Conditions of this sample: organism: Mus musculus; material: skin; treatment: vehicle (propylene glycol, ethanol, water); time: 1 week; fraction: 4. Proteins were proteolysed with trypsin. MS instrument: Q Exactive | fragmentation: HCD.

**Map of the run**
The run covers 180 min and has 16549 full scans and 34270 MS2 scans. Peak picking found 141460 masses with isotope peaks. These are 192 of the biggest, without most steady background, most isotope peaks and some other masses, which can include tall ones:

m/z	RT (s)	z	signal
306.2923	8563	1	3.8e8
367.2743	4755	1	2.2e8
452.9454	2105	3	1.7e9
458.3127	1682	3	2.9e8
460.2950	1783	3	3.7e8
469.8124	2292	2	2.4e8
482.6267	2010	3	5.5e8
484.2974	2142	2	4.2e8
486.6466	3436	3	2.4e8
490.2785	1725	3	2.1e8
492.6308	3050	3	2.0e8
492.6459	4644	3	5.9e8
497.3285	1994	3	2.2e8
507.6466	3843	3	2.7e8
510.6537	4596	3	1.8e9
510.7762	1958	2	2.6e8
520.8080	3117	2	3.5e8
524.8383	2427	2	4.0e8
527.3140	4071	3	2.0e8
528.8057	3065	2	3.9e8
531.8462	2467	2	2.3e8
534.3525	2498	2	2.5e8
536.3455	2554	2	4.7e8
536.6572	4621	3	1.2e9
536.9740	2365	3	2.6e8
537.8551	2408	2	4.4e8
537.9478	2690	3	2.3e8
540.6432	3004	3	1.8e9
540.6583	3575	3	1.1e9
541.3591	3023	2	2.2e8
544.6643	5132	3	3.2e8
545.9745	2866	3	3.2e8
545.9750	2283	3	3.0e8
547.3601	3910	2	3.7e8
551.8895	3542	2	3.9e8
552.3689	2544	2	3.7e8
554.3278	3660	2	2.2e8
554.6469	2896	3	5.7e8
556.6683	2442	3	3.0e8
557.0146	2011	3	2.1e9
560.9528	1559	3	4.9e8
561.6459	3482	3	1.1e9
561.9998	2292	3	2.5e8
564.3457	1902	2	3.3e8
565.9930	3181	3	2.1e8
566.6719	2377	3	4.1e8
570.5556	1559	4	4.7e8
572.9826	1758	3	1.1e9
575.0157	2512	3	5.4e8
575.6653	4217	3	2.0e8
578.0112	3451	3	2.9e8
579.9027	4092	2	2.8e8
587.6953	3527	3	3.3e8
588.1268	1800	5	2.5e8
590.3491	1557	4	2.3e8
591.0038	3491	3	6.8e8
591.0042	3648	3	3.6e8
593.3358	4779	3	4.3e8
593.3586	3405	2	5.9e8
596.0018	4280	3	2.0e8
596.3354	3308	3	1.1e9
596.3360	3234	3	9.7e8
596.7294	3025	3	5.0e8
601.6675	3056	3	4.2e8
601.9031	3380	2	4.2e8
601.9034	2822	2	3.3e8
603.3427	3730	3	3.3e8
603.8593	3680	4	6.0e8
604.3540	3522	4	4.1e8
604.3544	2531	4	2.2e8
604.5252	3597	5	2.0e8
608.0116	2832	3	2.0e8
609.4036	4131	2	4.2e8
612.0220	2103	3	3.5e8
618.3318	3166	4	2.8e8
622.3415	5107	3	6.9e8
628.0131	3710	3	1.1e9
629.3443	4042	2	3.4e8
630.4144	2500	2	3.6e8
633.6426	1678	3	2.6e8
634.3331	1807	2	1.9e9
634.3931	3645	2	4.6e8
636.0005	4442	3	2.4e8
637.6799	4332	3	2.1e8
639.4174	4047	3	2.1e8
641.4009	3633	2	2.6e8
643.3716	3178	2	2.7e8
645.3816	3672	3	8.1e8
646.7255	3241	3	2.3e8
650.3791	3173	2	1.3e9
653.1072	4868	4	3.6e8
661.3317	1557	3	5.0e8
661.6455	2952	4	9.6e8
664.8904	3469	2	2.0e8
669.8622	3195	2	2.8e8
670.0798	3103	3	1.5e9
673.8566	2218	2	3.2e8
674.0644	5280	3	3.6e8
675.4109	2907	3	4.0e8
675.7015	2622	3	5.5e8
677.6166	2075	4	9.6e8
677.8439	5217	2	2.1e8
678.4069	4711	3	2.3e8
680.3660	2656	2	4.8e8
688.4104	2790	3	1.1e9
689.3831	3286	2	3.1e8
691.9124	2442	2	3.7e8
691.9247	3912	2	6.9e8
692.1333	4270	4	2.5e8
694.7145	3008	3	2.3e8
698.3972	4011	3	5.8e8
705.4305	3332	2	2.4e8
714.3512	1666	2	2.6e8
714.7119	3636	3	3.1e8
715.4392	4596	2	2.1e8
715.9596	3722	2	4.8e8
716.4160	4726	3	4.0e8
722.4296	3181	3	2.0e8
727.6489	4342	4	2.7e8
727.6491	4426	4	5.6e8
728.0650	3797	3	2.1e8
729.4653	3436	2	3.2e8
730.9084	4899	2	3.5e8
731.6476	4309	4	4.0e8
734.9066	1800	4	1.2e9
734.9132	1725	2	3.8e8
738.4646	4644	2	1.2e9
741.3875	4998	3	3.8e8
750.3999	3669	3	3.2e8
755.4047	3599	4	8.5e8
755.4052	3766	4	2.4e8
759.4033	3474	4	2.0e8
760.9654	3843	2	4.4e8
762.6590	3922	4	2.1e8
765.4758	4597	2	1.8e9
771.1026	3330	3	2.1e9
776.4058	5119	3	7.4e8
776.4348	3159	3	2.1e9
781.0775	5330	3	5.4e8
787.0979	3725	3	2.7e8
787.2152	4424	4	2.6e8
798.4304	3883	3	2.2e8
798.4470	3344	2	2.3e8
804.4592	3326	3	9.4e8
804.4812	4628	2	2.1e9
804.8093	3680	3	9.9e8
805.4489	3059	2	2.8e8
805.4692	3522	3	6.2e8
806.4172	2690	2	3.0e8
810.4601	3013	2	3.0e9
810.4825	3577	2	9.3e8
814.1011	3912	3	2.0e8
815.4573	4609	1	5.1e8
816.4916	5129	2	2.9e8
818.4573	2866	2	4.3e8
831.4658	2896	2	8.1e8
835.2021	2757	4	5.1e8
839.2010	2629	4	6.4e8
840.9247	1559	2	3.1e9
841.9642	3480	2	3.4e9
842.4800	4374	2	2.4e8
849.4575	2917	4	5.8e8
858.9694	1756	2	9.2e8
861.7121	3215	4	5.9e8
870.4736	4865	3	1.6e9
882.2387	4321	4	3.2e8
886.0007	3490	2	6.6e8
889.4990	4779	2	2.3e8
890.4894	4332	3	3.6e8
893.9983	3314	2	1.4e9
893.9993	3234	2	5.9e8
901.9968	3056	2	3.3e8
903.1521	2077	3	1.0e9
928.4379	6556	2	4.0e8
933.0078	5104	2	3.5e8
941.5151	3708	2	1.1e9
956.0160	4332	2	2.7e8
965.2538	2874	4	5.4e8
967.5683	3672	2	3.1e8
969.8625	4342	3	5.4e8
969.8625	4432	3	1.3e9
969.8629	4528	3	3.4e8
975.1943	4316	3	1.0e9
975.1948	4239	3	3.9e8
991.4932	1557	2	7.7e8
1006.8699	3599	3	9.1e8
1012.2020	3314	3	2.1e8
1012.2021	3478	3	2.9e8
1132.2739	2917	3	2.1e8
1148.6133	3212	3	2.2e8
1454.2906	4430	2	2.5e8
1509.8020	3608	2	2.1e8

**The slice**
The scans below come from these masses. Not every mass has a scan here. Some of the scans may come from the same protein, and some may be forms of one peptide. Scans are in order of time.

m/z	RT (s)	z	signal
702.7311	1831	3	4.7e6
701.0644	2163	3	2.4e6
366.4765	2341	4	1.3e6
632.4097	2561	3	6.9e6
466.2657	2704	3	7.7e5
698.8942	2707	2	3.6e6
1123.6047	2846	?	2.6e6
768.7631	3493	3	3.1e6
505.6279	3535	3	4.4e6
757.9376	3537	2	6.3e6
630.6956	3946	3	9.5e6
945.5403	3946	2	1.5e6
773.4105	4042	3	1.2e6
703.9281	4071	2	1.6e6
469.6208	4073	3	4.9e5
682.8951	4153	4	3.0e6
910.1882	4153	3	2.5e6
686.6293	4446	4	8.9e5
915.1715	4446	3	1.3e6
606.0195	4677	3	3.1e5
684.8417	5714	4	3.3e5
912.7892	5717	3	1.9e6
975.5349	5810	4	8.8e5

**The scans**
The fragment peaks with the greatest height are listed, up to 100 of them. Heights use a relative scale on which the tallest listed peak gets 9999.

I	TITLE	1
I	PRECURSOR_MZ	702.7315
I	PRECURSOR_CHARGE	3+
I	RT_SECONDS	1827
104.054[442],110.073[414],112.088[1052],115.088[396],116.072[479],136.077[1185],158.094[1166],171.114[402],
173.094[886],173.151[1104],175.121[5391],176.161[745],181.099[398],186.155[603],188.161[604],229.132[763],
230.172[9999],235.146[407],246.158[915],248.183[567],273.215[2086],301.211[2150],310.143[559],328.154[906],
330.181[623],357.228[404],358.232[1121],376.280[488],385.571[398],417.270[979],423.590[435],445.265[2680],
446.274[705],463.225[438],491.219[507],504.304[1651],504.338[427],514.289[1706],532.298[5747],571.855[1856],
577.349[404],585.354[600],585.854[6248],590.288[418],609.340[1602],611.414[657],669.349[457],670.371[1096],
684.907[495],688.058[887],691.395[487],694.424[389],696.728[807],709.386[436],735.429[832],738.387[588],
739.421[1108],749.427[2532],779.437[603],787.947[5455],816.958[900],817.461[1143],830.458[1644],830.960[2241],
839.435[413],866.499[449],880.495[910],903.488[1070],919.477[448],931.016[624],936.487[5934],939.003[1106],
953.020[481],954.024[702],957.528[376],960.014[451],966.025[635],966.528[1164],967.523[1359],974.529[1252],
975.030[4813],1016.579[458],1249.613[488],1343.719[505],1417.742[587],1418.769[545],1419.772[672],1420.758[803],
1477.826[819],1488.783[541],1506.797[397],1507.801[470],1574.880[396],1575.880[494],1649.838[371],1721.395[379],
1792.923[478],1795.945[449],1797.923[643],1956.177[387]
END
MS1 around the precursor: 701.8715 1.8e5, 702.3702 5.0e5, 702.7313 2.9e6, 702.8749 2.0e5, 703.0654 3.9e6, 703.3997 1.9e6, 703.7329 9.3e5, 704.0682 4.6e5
Fragment matches:
* 175.121 = y1+ +R
* 246.158 = y2+ +A
* 446.274 = y4+ +VT
* 609.340 = y5+ +Y
* 738.387 = y6+ +E
* 839.435 = y7+ +T
* 936.487 = y8+ +P
* 1477.826 = y11+ +PSK[TMT6plex]
* 739.421 = y11++
* 1574.880 = y12+ +P
* 787.947 = y12++
* 903.488 = y15++ +GSS
* 301.211 = b1+ +[TMT6plex]-A
* 358.232 = b2+ +G
* 445.265 = b3+ +S
* 532.298 = b4+ +S
* 585.854 = b8++
* 684.907 = b10++ +PT
* 749.427 = b11++ +E
* 830.960 = b12++ +Y
* 880.495 = b13++ +V
* 931.016 = b14++ +T
* 966.528 = b15++ +A
* 158.094 = y1-NH3+
* 229.132 = y2-NH3+
* 330.181 = y3-NH3+
* 779.437 = y12-NH3++
* 514.289 = b4-H2O+
* 957.528 = b15-H2O++
* 273.215 = a1+
* 417.270 = a3+
* 504.304 = a4+
* 696.728 = p-H2O+++
* 173.094 = int(TA)
* 310.143 = int(PTE-H2O)
* 328.154 = int(PTE)
* 491.219 = int(PTEY)
* 590.288 = int(PTEYV)
* 112.088 = R-NH3 immonium
* 136.077 = Y immonium
* 230.172 = whole tag
* 1575.880 = y12+ iso1
Ranking:
1) [TMT6plex]-AGSSPPSK[TMT6plex]PTEYVTAR - very high

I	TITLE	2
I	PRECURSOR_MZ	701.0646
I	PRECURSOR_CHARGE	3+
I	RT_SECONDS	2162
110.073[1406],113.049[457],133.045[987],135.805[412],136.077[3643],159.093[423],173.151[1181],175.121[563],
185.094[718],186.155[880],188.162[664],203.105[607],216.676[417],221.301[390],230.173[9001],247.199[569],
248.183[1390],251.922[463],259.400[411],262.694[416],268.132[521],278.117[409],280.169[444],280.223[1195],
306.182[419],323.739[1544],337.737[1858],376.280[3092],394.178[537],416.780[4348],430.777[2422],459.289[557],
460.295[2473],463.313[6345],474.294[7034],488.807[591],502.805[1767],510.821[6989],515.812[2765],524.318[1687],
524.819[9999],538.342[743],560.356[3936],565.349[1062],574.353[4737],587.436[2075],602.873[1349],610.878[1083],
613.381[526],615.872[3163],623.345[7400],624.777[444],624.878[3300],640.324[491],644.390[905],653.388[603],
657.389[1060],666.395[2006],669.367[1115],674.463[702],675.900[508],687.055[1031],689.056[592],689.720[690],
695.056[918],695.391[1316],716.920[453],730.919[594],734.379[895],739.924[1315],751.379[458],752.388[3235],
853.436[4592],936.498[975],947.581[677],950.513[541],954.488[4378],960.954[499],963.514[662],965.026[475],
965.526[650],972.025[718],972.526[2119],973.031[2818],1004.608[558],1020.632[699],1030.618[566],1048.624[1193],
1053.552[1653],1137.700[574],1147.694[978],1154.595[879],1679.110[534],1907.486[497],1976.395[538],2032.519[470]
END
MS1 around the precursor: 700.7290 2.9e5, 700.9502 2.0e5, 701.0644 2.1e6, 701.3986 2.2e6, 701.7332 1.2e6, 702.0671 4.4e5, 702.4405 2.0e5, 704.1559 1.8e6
Fragment matches:
* 376.280 = y1+ +K[TMT6plex]
* 463.313 = y2+ +S
* 623.345 = y3+ +C[Carbamidomethyl]
* 752.388 = y4+ +E
* 853.436 = y5+ +T
* 954.488 = y6+ +T
* 1053.552 = y7+ +V
* 1154.595 = y8+ +T
* 587.436 = b1+ +[TMT6plex]-K[TMT6plex]
* 674.463 = b2+ +S
* 337.737 = b2++
* 430.777 = b3++ +W
* 947.581 = b4+ +S
* 474.294 = b4++
* 1048.624 = b5+ +T
* 524.819 = b5++
* 1147.694 = b6+ +V
* 574.353 = b6++
* 624.878 = b7++ +T
* 739.924 = b9++ +TE
* 734.379 = y4-H2O+
* 1030.618 = b5-H2O+
* 515.812 = b5-H2O++
* 565.349 = b6-H2O++
* 615.872 = b7-H2O++
* 666.395 = b8-H2O++
* 730.919 = b9-H2O++
* 1020.632 = a5+
* 695.056 = p-H2O+++
* 695.391 = p-NH3+++
* 185.094 = int(TT-H2O)
* 203.105 = int(TT)
* 133.045 = C(cam) immonium
* 159.093 = W immonium
* 230.173 = whole tag
Ranking:
1) [TMT6plex]-K[TMT6plex]SWSTVTTEC[Carbamidomethyl]SK[TMT6plex] - very high

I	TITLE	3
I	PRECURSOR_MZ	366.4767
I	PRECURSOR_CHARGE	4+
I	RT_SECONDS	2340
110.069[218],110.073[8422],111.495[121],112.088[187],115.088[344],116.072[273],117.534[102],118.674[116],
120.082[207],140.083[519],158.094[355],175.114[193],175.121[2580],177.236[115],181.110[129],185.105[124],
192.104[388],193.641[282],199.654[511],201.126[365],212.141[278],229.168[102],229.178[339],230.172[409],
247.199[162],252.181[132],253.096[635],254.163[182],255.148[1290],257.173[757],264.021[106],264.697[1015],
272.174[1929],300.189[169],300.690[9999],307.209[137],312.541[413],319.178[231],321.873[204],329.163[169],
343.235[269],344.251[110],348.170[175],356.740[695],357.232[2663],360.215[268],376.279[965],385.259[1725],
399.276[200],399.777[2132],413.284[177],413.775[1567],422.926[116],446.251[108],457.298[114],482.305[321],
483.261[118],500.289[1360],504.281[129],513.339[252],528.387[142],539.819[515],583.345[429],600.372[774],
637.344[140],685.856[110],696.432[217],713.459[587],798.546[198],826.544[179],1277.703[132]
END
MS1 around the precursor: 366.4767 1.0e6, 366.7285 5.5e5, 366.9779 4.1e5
Fragment matches:
* 175.121 = y1+ +R
* 272.174 = y2+ +P
* 385.259 = y3+ +L
* 500.289 = y4+ +D
* 637.344 = y5+ +H
* 319.178 = y5++
* 193.641 = b1++ +[TMT6plex]-R
* 600.372 = b3+ +VD
* 300.690 = b3++
* 713.459 = b4+ +L
* 357.232 = b4++
* 826.544 = b5+ +I
* 413.775 = b5++
* 482.305 = b6++ +H
* 321.873 = b6+++
* 539.819 = b7++ +D
* 360.215 = b7+++
* 158.094 = y1-NH3+
* 254.163 = y2-H2O+
* 255.148 = y2-NH3+
* 483.261 = y4-NH3+
* 583.345 = b3-NH3+
* 696.432 = b4-NH3+
* 798.546 = a5+
* 253.096 = int(HD)
* 110.073 = H immonium
* 112.088 = R-NH3 immonium
* 230.172 = whole tag
Ranking:
1) [TMT6plex]-RVDLIHDLPR - very high

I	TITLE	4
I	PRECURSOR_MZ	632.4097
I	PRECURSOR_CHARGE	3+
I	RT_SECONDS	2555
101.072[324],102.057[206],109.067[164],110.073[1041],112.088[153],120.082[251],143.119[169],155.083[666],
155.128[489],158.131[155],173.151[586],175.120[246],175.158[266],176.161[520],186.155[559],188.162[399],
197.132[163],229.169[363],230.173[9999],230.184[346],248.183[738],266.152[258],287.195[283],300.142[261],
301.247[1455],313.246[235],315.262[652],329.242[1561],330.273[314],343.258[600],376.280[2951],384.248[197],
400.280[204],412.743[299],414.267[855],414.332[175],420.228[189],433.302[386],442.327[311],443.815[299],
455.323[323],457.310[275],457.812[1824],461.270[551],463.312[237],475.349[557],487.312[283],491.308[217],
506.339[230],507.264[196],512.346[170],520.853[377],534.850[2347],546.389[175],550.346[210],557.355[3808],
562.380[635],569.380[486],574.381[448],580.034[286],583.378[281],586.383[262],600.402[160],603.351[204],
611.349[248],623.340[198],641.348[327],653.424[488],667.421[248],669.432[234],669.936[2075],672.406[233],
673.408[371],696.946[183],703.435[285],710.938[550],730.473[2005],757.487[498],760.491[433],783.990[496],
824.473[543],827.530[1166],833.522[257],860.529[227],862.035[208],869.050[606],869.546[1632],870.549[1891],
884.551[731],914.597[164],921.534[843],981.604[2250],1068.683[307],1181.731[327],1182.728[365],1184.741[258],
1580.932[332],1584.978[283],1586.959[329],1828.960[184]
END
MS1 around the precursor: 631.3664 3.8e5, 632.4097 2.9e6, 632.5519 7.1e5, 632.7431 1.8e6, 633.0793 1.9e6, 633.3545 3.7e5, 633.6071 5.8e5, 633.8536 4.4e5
Fragment matches:
* 376.280 = y1+ +K[TMT6plex]
* 475.349 = y2+ +V
* 562.380 = y3+ +S
* 730.473 = y5+ +PA
* 827.530 = y6+ +P
* 414.267 = y6++
* 884.551 = y7+ +G
* 981.604 = y8+ +P
* 491.308 = y8++
* 669.936 = y9++ +K[TMT6plex]
* 783.990 = y11++ +LD
* 329.242 = b1+ +[TMT6plex]-V
* 442.327 = b2+ +L
* 557.355 = b3+ +D
* 457.812 = b4++ +K[TMT6plex]
* 506.339 = b5++ +P
* 1068.683 = b6+ +G
* 534.850 = b6++
* 583.378 = b7++ +P
* 667.421 = b9++ +PA
* 710.938 = b10++ +S
* 301.247 = a1+
* 414.332 = a2+
* 155.083 = int(PG)
* 266.152 = int(PPA)
* 420.228 = int(PGPPA)
* 455.323 = int(K[TMT6plex]P)
* 507.264 = int(PGPPAS)
* 512.346 = int(K[TMT6plex]PG)
* 586.383 = int(LDK[TMT6plex])
* 230.173 = whole tag
Ranking:
1) [TMT6plex]-VLDK[TMT6plex]PGPPASVK[TMT6plex] - very high

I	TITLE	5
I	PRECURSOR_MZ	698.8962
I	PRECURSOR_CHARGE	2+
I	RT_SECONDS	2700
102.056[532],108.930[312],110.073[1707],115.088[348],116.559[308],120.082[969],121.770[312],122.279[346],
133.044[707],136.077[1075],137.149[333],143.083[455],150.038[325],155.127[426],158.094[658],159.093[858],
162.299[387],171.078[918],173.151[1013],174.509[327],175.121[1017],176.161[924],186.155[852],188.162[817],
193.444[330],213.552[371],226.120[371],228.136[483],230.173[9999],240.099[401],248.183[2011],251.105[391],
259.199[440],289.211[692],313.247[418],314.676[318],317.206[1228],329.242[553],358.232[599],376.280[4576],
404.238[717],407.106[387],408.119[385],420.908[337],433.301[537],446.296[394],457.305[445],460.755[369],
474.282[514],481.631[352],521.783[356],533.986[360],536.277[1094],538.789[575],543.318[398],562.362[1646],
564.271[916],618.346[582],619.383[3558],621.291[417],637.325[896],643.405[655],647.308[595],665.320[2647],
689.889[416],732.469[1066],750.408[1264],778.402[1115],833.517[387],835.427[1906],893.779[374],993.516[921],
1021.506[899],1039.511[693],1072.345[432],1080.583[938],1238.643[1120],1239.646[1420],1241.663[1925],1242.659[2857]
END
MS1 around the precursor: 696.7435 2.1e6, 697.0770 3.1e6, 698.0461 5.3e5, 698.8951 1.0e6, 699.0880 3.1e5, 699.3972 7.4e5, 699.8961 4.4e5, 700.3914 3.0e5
Fragment matches:
* 376.280 = y1+ +K[TMT6plex]
* 562.362 = y2+ +W
* 619.383 = y3+ +G
* 732.469 = y4+ +I
* 833.517 = y5+ +T
* 1080.583 = y7+ +SC[Carbamidomethyl]
* 317.206 = b1+ +[TMT6plex]-S
* 404.238 = b2+ +S
* 564.271 = b3+ +C[Carbamidomethyl]
* 665.320 = b4+ +T
* 778.402 = b5+ +I
* 835.427 = b6+ +G
* 1021.506 = b7+ +W
* 647.308 = b4-H2O+
* 289.211 = a1+
* 536.277 = a3+
* 637.325 = a4+
* 750.408 = a5+
* 993.516 = a7+
* 689.889 = p-H2O++
* 133.044 = C(cam) immonium
* 159.093 = W immonium
* 230.173 = whole tag
Ranking:
1) [TMT6plex]-SSC[Carbamidomethyl]TIGWK[TMT6plex] - very high

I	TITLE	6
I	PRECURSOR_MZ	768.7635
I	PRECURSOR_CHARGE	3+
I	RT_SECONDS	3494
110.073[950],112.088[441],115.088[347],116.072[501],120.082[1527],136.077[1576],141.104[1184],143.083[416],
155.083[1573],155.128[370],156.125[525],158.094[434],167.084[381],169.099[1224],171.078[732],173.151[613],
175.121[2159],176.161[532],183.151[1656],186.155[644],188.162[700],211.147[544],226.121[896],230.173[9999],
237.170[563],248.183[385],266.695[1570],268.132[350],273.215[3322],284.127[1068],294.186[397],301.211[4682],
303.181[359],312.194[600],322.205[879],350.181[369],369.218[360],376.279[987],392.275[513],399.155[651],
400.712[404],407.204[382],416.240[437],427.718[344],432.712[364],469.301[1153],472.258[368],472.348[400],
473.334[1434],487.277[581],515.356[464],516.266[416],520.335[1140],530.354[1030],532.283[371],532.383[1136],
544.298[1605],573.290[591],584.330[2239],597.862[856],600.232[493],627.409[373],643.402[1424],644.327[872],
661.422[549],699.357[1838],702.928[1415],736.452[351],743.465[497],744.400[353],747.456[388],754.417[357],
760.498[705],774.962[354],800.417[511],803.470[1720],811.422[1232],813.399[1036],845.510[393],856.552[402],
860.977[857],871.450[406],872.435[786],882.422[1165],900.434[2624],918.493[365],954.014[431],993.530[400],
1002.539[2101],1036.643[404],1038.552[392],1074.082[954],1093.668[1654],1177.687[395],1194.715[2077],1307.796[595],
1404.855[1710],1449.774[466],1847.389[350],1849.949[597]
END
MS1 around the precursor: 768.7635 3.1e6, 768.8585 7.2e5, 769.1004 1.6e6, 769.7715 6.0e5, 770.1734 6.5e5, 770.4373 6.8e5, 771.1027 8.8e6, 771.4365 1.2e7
Fragment matches:
* 175.121 = y1+ +R
* 532.383 = y2+ +K[TMT6plex]
* 266.695 = y2++
* 661.422 = y3+ +E
* 760.498 = y4+ +V
* 1036.643 = y6+ +YL
* 1093.668 = y7+ +G
* 1194.715 = y8+ +T
* 597.862 = y8++
* 1307.796 = y9+ +I
* 1404.855 = y10+ +P
* 702.928 = y10++
* 774.962 = y12++ +GS
* 803.470 = y13++ +G
* 860.977 = y14++ +D
* 918.493 = y15++ +D
* 954.014 = y16++ +A
* 1002.539 = y17++ +P
* 301.211 = b1+ +[TMT6plex]-A
* 469.301 = b3+ +PA
* 584.330 = b4+ +D
* 699.357 = b5+ +D
* 813.399 = b7+ +GG
* 900.434 = b8+ +S
* 158.094 = y1-NH3+
* 515.356 = y2-NH3+
* 743.465 = y4-NH3+
* 856.552 = y5-NH3+
* 1177.687 = y8-NH3+
* 993.530 = y17-H2O++
* 882.422 = b8-H2O+
* 273.215 = a1+
* 872.435 = a8+
* 141.104 = int(PA-CO)
* 169.099 = int(PA)
* 183.151 = int(PI-CO)
* 211.147 = int(PI)
* 284.127 = int(PAD)
* 294.186 = int(PIT-H2O)
* 312.194 = int(PIT)
* 369.218 = int(PITG)
* 399.155 = int(PADD)
* 532.283 = int(PITGY)
* 112.088 = R-NH3 immonium
* 136.077 = Y immonium
* 230.173 = whole tag
Ranking:
1) [TMT6plex]-APADDGGSPITGYLVEK[TMT6plex]R - very high

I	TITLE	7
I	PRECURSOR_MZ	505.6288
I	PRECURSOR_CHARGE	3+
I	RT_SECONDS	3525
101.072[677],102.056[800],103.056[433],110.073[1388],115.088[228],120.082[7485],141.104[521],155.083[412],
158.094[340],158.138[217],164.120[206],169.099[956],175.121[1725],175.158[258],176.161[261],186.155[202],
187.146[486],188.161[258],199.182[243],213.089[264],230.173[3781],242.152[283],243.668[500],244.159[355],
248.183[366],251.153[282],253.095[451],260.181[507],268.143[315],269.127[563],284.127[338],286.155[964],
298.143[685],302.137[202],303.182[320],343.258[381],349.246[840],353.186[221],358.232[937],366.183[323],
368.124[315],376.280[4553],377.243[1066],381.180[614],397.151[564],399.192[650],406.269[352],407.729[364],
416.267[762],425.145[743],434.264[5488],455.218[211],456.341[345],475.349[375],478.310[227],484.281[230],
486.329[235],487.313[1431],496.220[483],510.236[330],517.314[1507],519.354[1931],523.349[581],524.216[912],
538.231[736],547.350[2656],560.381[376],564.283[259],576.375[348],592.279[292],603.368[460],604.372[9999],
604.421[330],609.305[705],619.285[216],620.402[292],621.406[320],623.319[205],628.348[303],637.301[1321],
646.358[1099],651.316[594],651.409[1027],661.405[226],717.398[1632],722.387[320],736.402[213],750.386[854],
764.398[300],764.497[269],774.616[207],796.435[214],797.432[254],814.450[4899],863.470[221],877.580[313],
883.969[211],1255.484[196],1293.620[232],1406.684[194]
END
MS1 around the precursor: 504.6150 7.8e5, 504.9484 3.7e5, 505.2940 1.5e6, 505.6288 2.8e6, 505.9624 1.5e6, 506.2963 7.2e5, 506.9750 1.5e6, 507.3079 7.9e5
Fragment matches:
* 175.121 = y1+ +R
* 303.182 = y2+ +Q
* 416.267 = y3+ +I
* 517.314 = y4+ +T
* 646.358 = y5+ +E
* 717.398 = y6+ +A
* 814.450 = y7+ +P
* 407.729 = y7++
* 377.243 = b1+ +[TMT6plex]-F
* 434.264 = b2+ +G
* 547.350 = b3+ +I
* 604.372 = b4+ +G
* 158.094 = y1-NH3+
* 286.155 = y2-NH3+
* 628.348 = y5-H2O+
* 796.435 = y7-H2O+
* 349.246 = a1+
* 406.269 = a2+
* 519.354 = a3+
* 576.375 = a4+
* 141.104 = int(PA-CO)
* 155.083 = int(GP)
* 169.099 = int(PA)
* 242.152 = int(IQ)
* 284.127 = int(AET-H2O)
* 298.143 = int(PAE)
* 302.137 = int(AET)
* 399.192 = int(PAET)
* 101.072 = Q immonium
* 102.056 = E immonium
* 120.082 = F immonium
* 230.173 = whole tag
Ranking:
1) [TMT6plex]-FGIGPPAETIQR - very high

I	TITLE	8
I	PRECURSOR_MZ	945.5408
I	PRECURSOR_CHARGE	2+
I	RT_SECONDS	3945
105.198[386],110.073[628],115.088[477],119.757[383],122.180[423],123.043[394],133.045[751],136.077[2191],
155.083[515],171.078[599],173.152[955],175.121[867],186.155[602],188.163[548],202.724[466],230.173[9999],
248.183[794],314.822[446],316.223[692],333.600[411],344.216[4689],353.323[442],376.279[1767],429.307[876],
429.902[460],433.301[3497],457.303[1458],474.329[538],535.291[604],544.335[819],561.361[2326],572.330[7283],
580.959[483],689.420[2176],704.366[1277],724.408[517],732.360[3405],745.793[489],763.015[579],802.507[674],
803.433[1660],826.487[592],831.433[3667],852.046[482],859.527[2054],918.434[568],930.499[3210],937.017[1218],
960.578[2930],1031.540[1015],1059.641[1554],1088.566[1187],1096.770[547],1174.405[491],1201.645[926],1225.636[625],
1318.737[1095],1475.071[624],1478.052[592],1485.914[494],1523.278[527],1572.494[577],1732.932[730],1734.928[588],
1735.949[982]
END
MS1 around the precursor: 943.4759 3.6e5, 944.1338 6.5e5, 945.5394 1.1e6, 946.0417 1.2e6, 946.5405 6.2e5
Fragment matches:
* 376.279 = y1+ +K[TMT6plex]
* 433.301 = y2+ +G
* 561.361 = y3+ +Q
* 689.420 = y4+ +Q
* 802.507 = y5+ +L
* 859.527 = y6+ +G
* 960.578 = y7+ +T
* 1059.641 = y8+ +V
* 1318.737 = y10+ +C[Carbamidomethyl]V
* 344.216 = b1+ +[TMT6plex]-N
* 457.303 = b2+ +L
* 572.330 = b3+ +D
* 732.360 = b4+ +C[Carbamidomethyl]
* 831.433 = b5+ +V
* 930.499 = b6+ +V
* 1031.540 = b7+ +T
* 1088.566 = b8+ +G
* 1201.645 = b9+ +L
* 316.223 = a1+
* 429.307 = a2+
* 544.335 = a3+
* 704.366 = a4+
* 803.433 = a5+
* 937.017 = p-NH3++
* 133.045 = C(cam) immonium
* 230.173 = whole tag
Ranking:
1) [TMT6plex]-NLDC[Carbamidomethyl]VVTGLQQGK[TMT6plex] - very high

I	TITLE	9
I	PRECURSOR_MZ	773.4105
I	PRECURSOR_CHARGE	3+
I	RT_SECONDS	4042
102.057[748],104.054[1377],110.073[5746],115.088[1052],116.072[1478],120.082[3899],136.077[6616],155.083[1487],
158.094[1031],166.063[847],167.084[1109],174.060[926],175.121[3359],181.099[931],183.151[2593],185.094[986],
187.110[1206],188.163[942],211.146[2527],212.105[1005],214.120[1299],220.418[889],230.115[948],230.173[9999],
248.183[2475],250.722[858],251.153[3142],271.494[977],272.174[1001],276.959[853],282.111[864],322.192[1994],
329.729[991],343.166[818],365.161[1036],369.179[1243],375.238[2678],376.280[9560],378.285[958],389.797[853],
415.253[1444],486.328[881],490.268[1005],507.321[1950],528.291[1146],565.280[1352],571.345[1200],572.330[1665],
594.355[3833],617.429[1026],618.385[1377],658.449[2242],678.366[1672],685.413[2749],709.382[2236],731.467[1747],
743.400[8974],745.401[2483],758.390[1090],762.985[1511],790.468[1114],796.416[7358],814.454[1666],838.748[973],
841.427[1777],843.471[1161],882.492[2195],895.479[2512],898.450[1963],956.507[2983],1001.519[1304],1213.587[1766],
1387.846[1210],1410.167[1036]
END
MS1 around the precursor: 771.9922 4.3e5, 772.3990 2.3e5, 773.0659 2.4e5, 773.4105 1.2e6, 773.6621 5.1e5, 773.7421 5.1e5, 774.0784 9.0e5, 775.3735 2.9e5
Fragment matches:
* 376.280 = y1+ +K[TMT6plex]
* 507.321 = y2+ +M
* 594.355 = y3+ +S
* 709.382 = y4+ +D
* 796.416 = y5+ +S
* 895.479 = y6+ +V
* 251.153 = b2+ +IH
* 322.192 = b3+ +A
* 565.280 = b5+ +EN
* 678.366 = b6+ +L
* 841.427 = b7+ +Y
* 898.450 = b8+ +G
* 1213.587 = b11+ +ISD
* 102.057 = E immonium
* 104.054 = M immonium
* 110.073 = H immonium
* 136.077 = Y immonium
* 230.173 = whole tag
Ranking:
1) IHAENLYGISDPLVSDSMK[TMT6plex] - very high

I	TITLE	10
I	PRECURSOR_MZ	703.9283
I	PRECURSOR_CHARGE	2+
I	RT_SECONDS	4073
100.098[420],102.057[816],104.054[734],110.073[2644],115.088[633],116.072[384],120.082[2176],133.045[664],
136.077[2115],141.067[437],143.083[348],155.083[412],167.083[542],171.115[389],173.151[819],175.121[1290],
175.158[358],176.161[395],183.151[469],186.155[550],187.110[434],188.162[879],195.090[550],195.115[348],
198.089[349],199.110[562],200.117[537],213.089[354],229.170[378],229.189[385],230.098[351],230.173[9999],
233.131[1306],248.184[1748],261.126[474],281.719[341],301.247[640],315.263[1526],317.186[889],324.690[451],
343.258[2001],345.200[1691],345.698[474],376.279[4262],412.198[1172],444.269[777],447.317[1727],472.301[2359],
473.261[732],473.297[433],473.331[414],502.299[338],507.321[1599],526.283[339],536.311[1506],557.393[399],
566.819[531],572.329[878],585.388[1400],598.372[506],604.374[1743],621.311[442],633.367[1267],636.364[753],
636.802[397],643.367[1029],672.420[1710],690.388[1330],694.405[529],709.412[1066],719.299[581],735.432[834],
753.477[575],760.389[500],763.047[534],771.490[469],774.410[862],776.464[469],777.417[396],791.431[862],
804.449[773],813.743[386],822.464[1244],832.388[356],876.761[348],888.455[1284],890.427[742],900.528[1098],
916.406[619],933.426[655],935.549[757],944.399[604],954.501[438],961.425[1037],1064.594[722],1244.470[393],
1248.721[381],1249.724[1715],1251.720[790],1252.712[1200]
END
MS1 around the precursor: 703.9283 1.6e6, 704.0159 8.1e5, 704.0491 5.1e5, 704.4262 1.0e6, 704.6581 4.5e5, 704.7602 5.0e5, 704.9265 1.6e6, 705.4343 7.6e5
Fragment matches:
* 376.279 = y1+ +K[TMT6plex]
* 507.321 = y2+ +M
* 636.364 = y3+ +E
* 735.432 = y4+ +V
* 822.464 = y5+ +S
* 935.549 = y6+ +L
* 1064.594 = y7+ +E
* 343.258 = b1+ +[TMT6plex]-I
* 472.301 = b2+ +E
* 585.388 = b3+ +L
* 672.420 = b4+ +S
* 771.490 = b5+ +V
* 900.528 = b6+ +E
* 804.449 = y5-H2O+
* 753.477 = b5-H2O+
* 315.263 = a1+
* 557.393 = a3+
* 102.057 = E immonium
* 104.054 = M immonium
* 230.173 = whole tag
Ranking:
1) [TMT6plex]-IELSVEMK[TMT6plex] - very high

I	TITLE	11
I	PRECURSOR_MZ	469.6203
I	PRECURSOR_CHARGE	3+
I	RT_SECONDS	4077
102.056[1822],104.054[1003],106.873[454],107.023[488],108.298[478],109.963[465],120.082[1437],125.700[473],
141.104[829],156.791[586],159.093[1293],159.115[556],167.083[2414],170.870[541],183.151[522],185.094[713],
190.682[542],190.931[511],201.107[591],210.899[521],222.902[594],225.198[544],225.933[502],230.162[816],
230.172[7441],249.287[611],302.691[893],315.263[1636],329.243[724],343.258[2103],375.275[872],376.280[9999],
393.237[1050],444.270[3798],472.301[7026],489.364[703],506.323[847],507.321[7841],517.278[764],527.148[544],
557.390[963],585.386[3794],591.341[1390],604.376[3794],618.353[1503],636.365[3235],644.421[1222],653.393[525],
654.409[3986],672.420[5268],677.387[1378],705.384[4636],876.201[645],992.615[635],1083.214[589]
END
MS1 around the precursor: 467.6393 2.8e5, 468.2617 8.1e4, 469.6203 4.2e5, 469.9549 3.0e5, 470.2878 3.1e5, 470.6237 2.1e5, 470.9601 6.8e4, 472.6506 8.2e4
The same neutral mass as scan 10, at another charge and at about the same time. Recurring here: that scan's b1+, b2+, b3+, b4+, y1+, y2+ and y3+.
Fragment matches:
* 376.280 = y1+ +K[TMT6plex]
* 507.321 = y2+ +M
* 636.365 = y3+ +E
* 343.258 = b1+ +[TMT6plex]-I
* 472.301 = b2+ +E
* 585.386 = b3+ +L
* 672.420 = b4+ +S
* 618.353 = y3-H2O+
* 654.409 = b4-H2O+
* 315.263 = a1+
* 557.390 = a3+
* 644.421 = a4+
* 102.056 = E immonium
* 104.054 = M immonium
* 230.172 = whole tag
Ranking:
1) [TMT6plex]-IELSVEMK[TMT6plex] - very high

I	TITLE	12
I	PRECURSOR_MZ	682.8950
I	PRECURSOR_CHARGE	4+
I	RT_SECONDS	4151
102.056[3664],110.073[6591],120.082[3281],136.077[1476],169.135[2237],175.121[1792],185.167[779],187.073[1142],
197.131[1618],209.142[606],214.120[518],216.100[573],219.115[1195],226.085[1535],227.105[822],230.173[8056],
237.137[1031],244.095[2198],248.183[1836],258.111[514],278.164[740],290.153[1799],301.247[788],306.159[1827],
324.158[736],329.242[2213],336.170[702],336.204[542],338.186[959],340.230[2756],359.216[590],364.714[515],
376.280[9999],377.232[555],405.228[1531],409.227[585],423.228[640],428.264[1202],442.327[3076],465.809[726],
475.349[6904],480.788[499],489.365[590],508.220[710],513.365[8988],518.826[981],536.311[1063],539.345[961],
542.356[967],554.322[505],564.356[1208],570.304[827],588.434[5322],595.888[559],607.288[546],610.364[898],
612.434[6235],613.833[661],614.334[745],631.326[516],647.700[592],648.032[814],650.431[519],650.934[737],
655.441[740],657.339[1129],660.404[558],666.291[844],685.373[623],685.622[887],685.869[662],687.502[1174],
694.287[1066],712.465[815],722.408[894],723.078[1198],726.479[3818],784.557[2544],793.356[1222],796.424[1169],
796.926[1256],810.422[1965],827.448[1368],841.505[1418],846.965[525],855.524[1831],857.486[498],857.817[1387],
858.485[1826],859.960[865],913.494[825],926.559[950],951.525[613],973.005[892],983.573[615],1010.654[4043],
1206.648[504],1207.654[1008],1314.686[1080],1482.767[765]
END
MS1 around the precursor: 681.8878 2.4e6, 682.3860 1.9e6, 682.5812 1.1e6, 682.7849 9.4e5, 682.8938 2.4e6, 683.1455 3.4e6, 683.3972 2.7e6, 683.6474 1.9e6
Fragment matches:
* 376.280 = y1+ +K[TMT6plex]
* 475.349 = y2+ +V
* 588.434 = y3+ +L
* 687.502 = y4+ +V
* 784.557 = y5+ +P
* 1010.654 = y7+ +PE
* 329.242 = b1+ +[TMT6plex]-V
* 442.327 = b2+ +L
* 513.365 = b3+ +A
* 612.434 = b4+ +V
* 726.479 = b5+ +N
* 855.524 = b6+ +E
* 926.559 = b7+ +A
* 983.573 = b8+ +G
* 1314.686 = b11+ +ESD
* 1482.767 = b13+ +PA
* 810.422 = b14++ +H
* 859.960 = b15++ +V
* 973.005 = b17++ +PE
* 301.247 = a1+
* 169.135 = int(VP-CO)
* 187.073 = int(GE)
* 197.131 = int(VP)
* 209.142 = int(HV-CO)
* 214.120 = int(VN)
* 216.100 = int(NE-CO)
* 226.085 = int(NE-H2O)
* 227.105 = int(PE)
* 237.137 = int(HV)
* 244.095 = int(NE)
* 258.111 = int(EAG)
* 306.159 = int(PAH)
* 324.158 = int(PEP)
* 405.228 = int(PAHV)
* 423.228 = int(VPEP)
* 536.311 = int(PEPVL)
* 631.326 = int(PAHVPE)
* 102.056 = E immonium
* 110.073 = H immonium
* 230.173 = whole tag
Ranking:
1) [TMT6plex]-VLAVNEAGESDPAHVPEPVLVK[TMT6plex] - very high

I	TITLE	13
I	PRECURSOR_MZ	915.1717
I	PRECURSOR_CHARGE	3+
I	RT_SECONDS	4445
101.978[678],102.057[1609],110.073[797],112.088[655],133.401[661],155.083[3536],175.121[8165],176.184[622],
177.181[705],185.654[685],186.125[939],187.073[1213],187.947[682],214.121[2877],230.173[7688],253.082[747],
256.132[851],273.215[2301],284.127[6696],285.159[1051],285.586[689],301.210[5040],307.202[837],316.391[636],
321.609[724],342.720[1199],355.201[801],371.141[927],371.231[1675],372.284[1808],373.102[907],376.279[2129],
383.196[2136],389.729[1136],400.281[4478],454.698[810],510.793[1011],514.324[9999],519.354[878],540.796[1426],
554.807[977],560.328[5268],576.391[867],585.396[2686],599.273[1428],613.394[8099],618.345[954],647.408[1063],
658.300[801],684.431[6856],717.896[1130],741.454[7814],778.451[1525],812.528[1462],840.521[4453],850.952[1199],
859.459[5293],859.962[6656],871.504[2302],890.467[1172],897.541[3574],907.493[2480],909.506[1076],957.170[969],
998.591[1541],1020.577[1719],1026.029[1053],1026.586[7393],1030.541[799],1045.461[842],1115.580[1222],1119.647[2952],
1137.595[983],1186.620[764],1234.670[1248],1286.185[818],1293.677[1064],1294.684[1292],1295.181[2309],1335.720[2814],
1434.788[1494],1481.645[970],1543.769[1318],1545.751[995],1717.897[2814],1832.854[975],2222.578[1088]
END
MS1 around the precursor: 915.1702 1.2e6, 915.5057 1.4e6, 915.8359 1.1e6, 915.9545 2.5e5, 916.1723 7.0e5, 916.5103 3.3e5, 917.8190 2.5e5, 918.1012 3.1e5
Fragment matches:
* 175.121 = y1+ +R
* 647.408 = y3+ +K[TMT6plex]D
* 778.451 = y4+ +M
* 389.729 = y4++
* 907.493 = y5+ +E
* 1020.577 = y6+ +I
* 510.793 = y6++
* 1119.647 = y7+ +V
* 560.328 = y7++
* 1234.670 = y8+ +D
* 1335.720 = y9+ +T
* 1434.788 = y10+ +V
* 717.896 = y10++
* 1717.897 = y13+ +PGE
* 859.459 = y13++
* 1030.541 = y17++
* 1115.580 = y19++ +VA
* 301.210 = b1+ +[TMT6plex]-A
* 400.281 = b2+ +V
* 514.324 = b3+ +N
* 613.394 = b4+ +V
* 684.431 = b5+ +A
* 741.454 = b6+ +G
* 840.521 = b7+ +V
* 897.541 = b8+ +G
* 1026.586 = b9+ +E
* 890.467 = y5-NH3+
* 850.952 = y13-NH3++
* 273.215 = a1+
* 372.284 = a2+
* 585.396 = a4+
* 812.528 = a7+
* 998.591 = a9+
* 909.506 = p-NH3+++
* 155.083 = int(PG)
* 186.125 = int(VN-CO)
* 187.073 = int(GE)
* 214.121 = int(VN)
* 284.127 = int(GEP)
* 285.159 = int(NVA)
* 383.196 = int(VGEP)
* 599.273 = int(PGEVTD)
* 102.057 = E immonium
* 112.088 = R-NH3 immonium
* 230.173 = whole tag
* 859.962 = y13++ iso1
Ranking:
1) [TMT6plex]-AVNVAGVGEPGEVTDVIEMK[TMT6plex]DR - very high

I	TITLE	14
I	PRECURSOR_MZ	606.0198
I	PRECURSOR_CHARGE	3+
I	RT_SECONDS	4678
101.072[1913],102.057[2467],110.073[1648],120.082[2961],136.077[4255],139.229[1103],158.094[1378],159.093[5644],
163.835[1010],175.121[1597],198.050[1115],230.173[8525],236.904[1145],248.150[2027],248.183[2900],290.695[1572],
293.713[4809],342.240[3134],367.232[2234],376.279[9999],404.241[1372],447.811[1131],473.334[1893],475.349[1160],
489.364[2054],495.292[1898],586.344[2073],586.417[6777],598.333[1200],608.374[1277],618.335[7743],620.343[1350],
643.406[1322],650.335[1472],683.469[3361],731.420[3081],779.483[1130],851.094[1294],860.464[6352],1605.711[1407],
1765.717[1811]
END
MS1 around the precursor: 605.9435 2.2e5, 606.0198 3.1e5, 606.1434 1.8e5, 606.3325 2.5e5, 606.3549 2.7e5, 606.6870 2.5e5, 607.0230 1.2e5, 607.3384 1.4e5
Fragment matches:
* 376.279 = y1+ +K[TMT6plex]
* 489.364 = y2+ +L
* 586.417 = y3+ +P
* 293.713 = y3++
* 683.469 = y4+ +P
* 342.240 = y4++
* 404.241 = b2+ +[TMT6plex]-SS
* 618.335 = b4+ +VD
* 731.420 = b5+ +L
* 860.464 = b6+ +E
* 102.057 = E immonium
* 159.093 = W immonium
* 230.173 = whole tag
Ranking:
1) [TMT6plex]-SSVDLEWSPPLK[TMT6plex] - very high

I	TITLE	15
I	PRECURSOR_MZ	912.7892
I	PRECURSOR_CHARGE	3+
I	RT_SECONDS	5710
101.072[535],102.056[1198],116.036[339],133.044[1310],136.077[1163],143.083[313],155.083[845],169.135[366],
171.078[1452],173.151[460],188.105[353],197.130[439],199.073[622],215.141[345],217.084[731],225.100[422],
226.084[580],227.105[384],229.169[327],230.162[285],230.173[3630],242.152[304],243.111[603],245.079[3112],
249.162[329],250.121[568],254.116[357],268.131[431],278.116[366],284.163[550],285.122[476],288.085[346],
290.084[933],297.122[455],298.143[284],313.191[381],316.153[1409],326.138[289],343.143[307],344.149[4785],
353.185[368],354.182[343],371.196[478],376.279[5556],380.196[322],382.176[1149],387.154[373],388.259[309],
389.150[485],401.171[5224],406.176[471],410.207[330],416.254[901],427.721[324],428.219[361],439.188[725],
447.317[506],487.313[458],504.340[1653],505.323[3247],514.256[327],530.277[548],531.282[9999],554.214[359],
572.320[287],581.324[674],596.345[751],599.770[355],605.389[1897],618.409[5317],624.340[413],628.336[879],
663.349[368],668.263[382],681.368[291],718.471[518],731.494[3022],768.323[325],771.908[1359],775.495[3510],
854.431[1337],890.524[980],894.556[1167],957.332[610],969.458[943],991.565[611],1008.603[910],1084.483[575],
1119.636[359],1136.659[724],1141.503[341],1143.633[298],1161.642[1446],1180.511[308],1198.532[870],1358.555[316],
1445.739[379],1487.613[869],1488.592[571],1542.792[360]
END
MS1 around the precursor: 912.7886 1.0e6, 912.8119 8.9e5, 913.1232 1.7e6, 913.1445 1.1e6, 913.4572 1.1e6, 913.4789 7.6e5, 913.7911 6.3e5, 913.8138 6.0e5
Fragment matches:
* 376.279 = y1+ +K[TMT6plex]
* 505.323 = y2+ +E
* 618.409 = y3+ +L
* 731.494 = y4+ +I
* 894.556 = y5+ +Y
* 1008.603 = y6+ +N
* 1136.659 = y7+ +Q
* 416.254 = b1+ +[TMT6plex]-W
* 531.282 = b2+ +D
* 628.336 = b3+ +P
* 854.431 = b5+ +PE
* 969.458 = b6+ +D
* 1084.483 = b7+ +D
* 1141.503 = b8+ +G
* 1198.532 = b9+ +G
* 1358.555 = b10+ +C[Carbamidomethyl]
* 1487.613 = b11+ +E
* 487.313 = y2-H2O+
* 991.565 = y6-NH3+
* 1119.636 = y7-NH3+
* 1180.511 = b9-H2O+
* 388.259 = a1+
* 288.085 = int(DDG)
* 353.185 = int(EIQ-H2O)
* 371.196 = int(EIQ)
* 406.176 = int(QNY)
* 439.188 = int(DPPE)
* 554.214 = int(PPEDD)
* 101.072 = Q immonium
* 102.056 = E immonium
* 133.044 = C(cam) immonium
* 136.077 = Y immonium
* 230.173 = whole tag
Ranking:
1) [TMT6plex]-WDPPEDDGGC[Carbamidomethyl]EIQNYILEK[TMT6plex] - very high

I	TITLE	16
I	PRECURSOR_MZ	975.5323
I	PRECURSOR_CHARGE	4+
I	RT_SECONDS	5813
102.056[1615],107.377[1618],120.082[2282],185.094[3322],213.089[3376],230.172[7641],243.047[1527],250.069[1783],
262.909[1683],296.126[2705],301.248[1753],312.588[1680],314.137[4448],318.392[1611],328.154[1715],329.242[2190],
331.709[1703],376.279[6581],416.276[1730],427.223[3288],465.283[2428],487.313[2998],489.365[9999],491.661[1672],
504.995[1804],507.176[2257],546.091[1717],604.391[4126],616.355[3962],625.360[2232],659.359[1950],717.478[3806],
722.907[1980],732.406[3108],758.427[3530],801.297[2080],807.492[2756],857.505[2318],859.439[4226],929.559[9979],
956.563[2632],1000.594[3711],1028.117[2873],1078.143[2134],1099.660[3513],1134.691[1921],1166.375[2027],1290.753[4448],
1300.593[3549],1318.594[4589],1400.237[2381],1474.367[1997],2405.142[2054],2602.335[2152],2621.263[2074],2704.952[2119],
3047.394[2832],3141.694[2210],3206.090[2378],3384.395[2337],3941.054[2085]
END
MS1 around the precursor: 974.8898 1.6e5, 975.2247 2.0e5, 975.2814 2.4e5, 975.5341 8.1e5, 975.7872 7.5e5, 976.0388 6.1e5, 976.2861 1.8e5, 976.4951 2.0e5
Fragment matches:
* 376.279 = y1+ +K[TMT6plex]
* 489.365 = y2+ +L
* 604.391 = y3+ +D
* 717.478 = y4+ +L
* 929.559 = y6+ +PD
* 465.283 = y6++
* 1000.594 = y7+ +A
* 1099.660 = y8+ +V
* 1028.117 = y15++
* 1290.753 = y20++
* 329.242 = b1+ +[TMT6plex]-V
* 416.276 = b2+ +S
* 487.313 = b3+ +A
* 616.355 = b4+ +E
* 859.439 = b6+ +NE
* 1318.594 = b11+
* 1400.237 = b23++
* 1300.593 = b11-H2O+
* 301.248 = a1+
* 185.094 = int(PS)
* 213.089 = int(PD)
* 296.126 = int(PSE-H2O)
* 314.137 = int(PSE)
* 427.223 = int(PSEI)
* 625.360 = int(PSEIVV)
* 659.359 = int(AK[TMT6plex]DD)
* 102.056 = E immonium
* 230.172 = whole tag
Ranking:
1) [TMT6plex]-VSAENEN[Deamidated]GEGTPSEIVVVAK[TMT6plex]DDVVAPDLDLK[TMT6plex] as its M+1 isotope - high

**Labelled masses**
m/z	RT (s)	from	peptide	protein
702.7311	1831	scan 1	[TMT6plex]-AGSSPPSK[TMT6plex]PTEYVTAR	Ttn
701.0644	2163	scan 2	[TMT6plex]-K[TMT6plex]SWSTVTTEC[Carbamidomethyl]SK[TMT6plex]	Ttn
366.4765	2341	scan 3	[TMT6plex]-RVDLIHDLPR	Ttn
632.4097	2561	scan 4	[TMT6plex]-VLDK[TMT6plex]PGPPASVK[TMT6plex]	Ttn
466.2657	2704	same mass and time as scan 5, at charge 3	[TMT6plex]-SSC[Carbamidomethyl]TIGWK[TMT6plex]	Ttn
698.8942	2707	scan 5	[TMT6plex]-SSC[Carbamidomethyl]TIGWK[TMT6plex]	Ttn
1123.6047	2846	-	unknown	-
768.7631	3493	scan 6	[TMT6plex]-APADDGGSPITGYLVEK[TMT6plex]R	Ttn
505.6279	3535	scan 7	[TMT6plex]-FGIGPPAETIQR	Ttn
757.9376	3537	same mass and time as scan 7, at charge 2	[TMT6plex]-FGIGPPAETIQR	Ttn
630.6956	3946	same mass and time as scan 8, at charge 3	[TMT6plex]-NLDC[Carbamidomethyl]VVTGLQQGK[TMT6plex]	Ttn
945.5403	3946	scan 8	[TMT6plex]-NLDC[Carbamidomethyl]VVTGLQQGK[TMT6plex]	Ttn
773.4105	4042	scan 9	IHAENLYGISDPLVSDSMK[TMT6plex]	Ttn
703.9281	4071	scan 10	[TMT6plex]-IELSVEMK[TMT6plex]	Ttn
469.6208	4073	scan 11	[TMT6plex]-IELSVEMK[TMT6plex]	Ttn
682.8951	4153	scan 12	[TMT6plex]-VLAVNEAGESDPAHVPEPVLVK[TMT6plex]	Ttn
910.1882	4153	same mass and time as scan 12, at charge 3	[TMT6plex]-VLAVNEAGESDPAHVPEPVLVK[TMT6plex]	Ttn
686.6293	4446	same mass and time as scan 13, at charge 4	[TMT6plex]-AVNVAGVGEPGEVTDVIEMK[TMT6plex]DR	Ttn
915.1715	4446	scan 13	[TMT6plex]-AVNVAGVGEPGEVTDVIEMK[TMT6plex]DR	Ttn
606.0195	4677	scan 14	[TMT6plex]-SSVDLEWSPPLK[TMT6plex]	Ttn
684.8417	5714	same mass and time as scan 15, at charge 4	[TMT6plex]-WDPPEDDGGC[Carbamidomethyl]EIQNYILEK[TMT6plex]	Ttn
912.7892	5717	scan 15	[TMT6plex]-WDPPEDDGGC[Carbamidomethyl]EIQNYILEK[TMT6plex]	Ttn
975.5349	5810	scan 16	[TMT6plex]-VSAENEN[Deamidated]GEGTPSEIVVVAK[TMT6plex]DDVVAPDLDLK[TMT6plex] as its M+1 isotope	Ttn

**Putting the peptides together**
- Scans 1, 2, 3, 4, 5, 6, 7, 8, 9, 10, 11, 12, 13, 14, 15 and 16: 15 peptides of Titin (Ttn, A2ASS6, Mus musculus). These scans cover residues 17780-17791, 18224-18235, 18286-18307, 18775-18793, 18978-18999, 19253-19265, 19743-19752, 20106-20124, 20961-20976, 21084-21091, 21174-21185, 21299-21316, 21620-21631, 21687-21694 and 21744-21774 of its 35213 residues.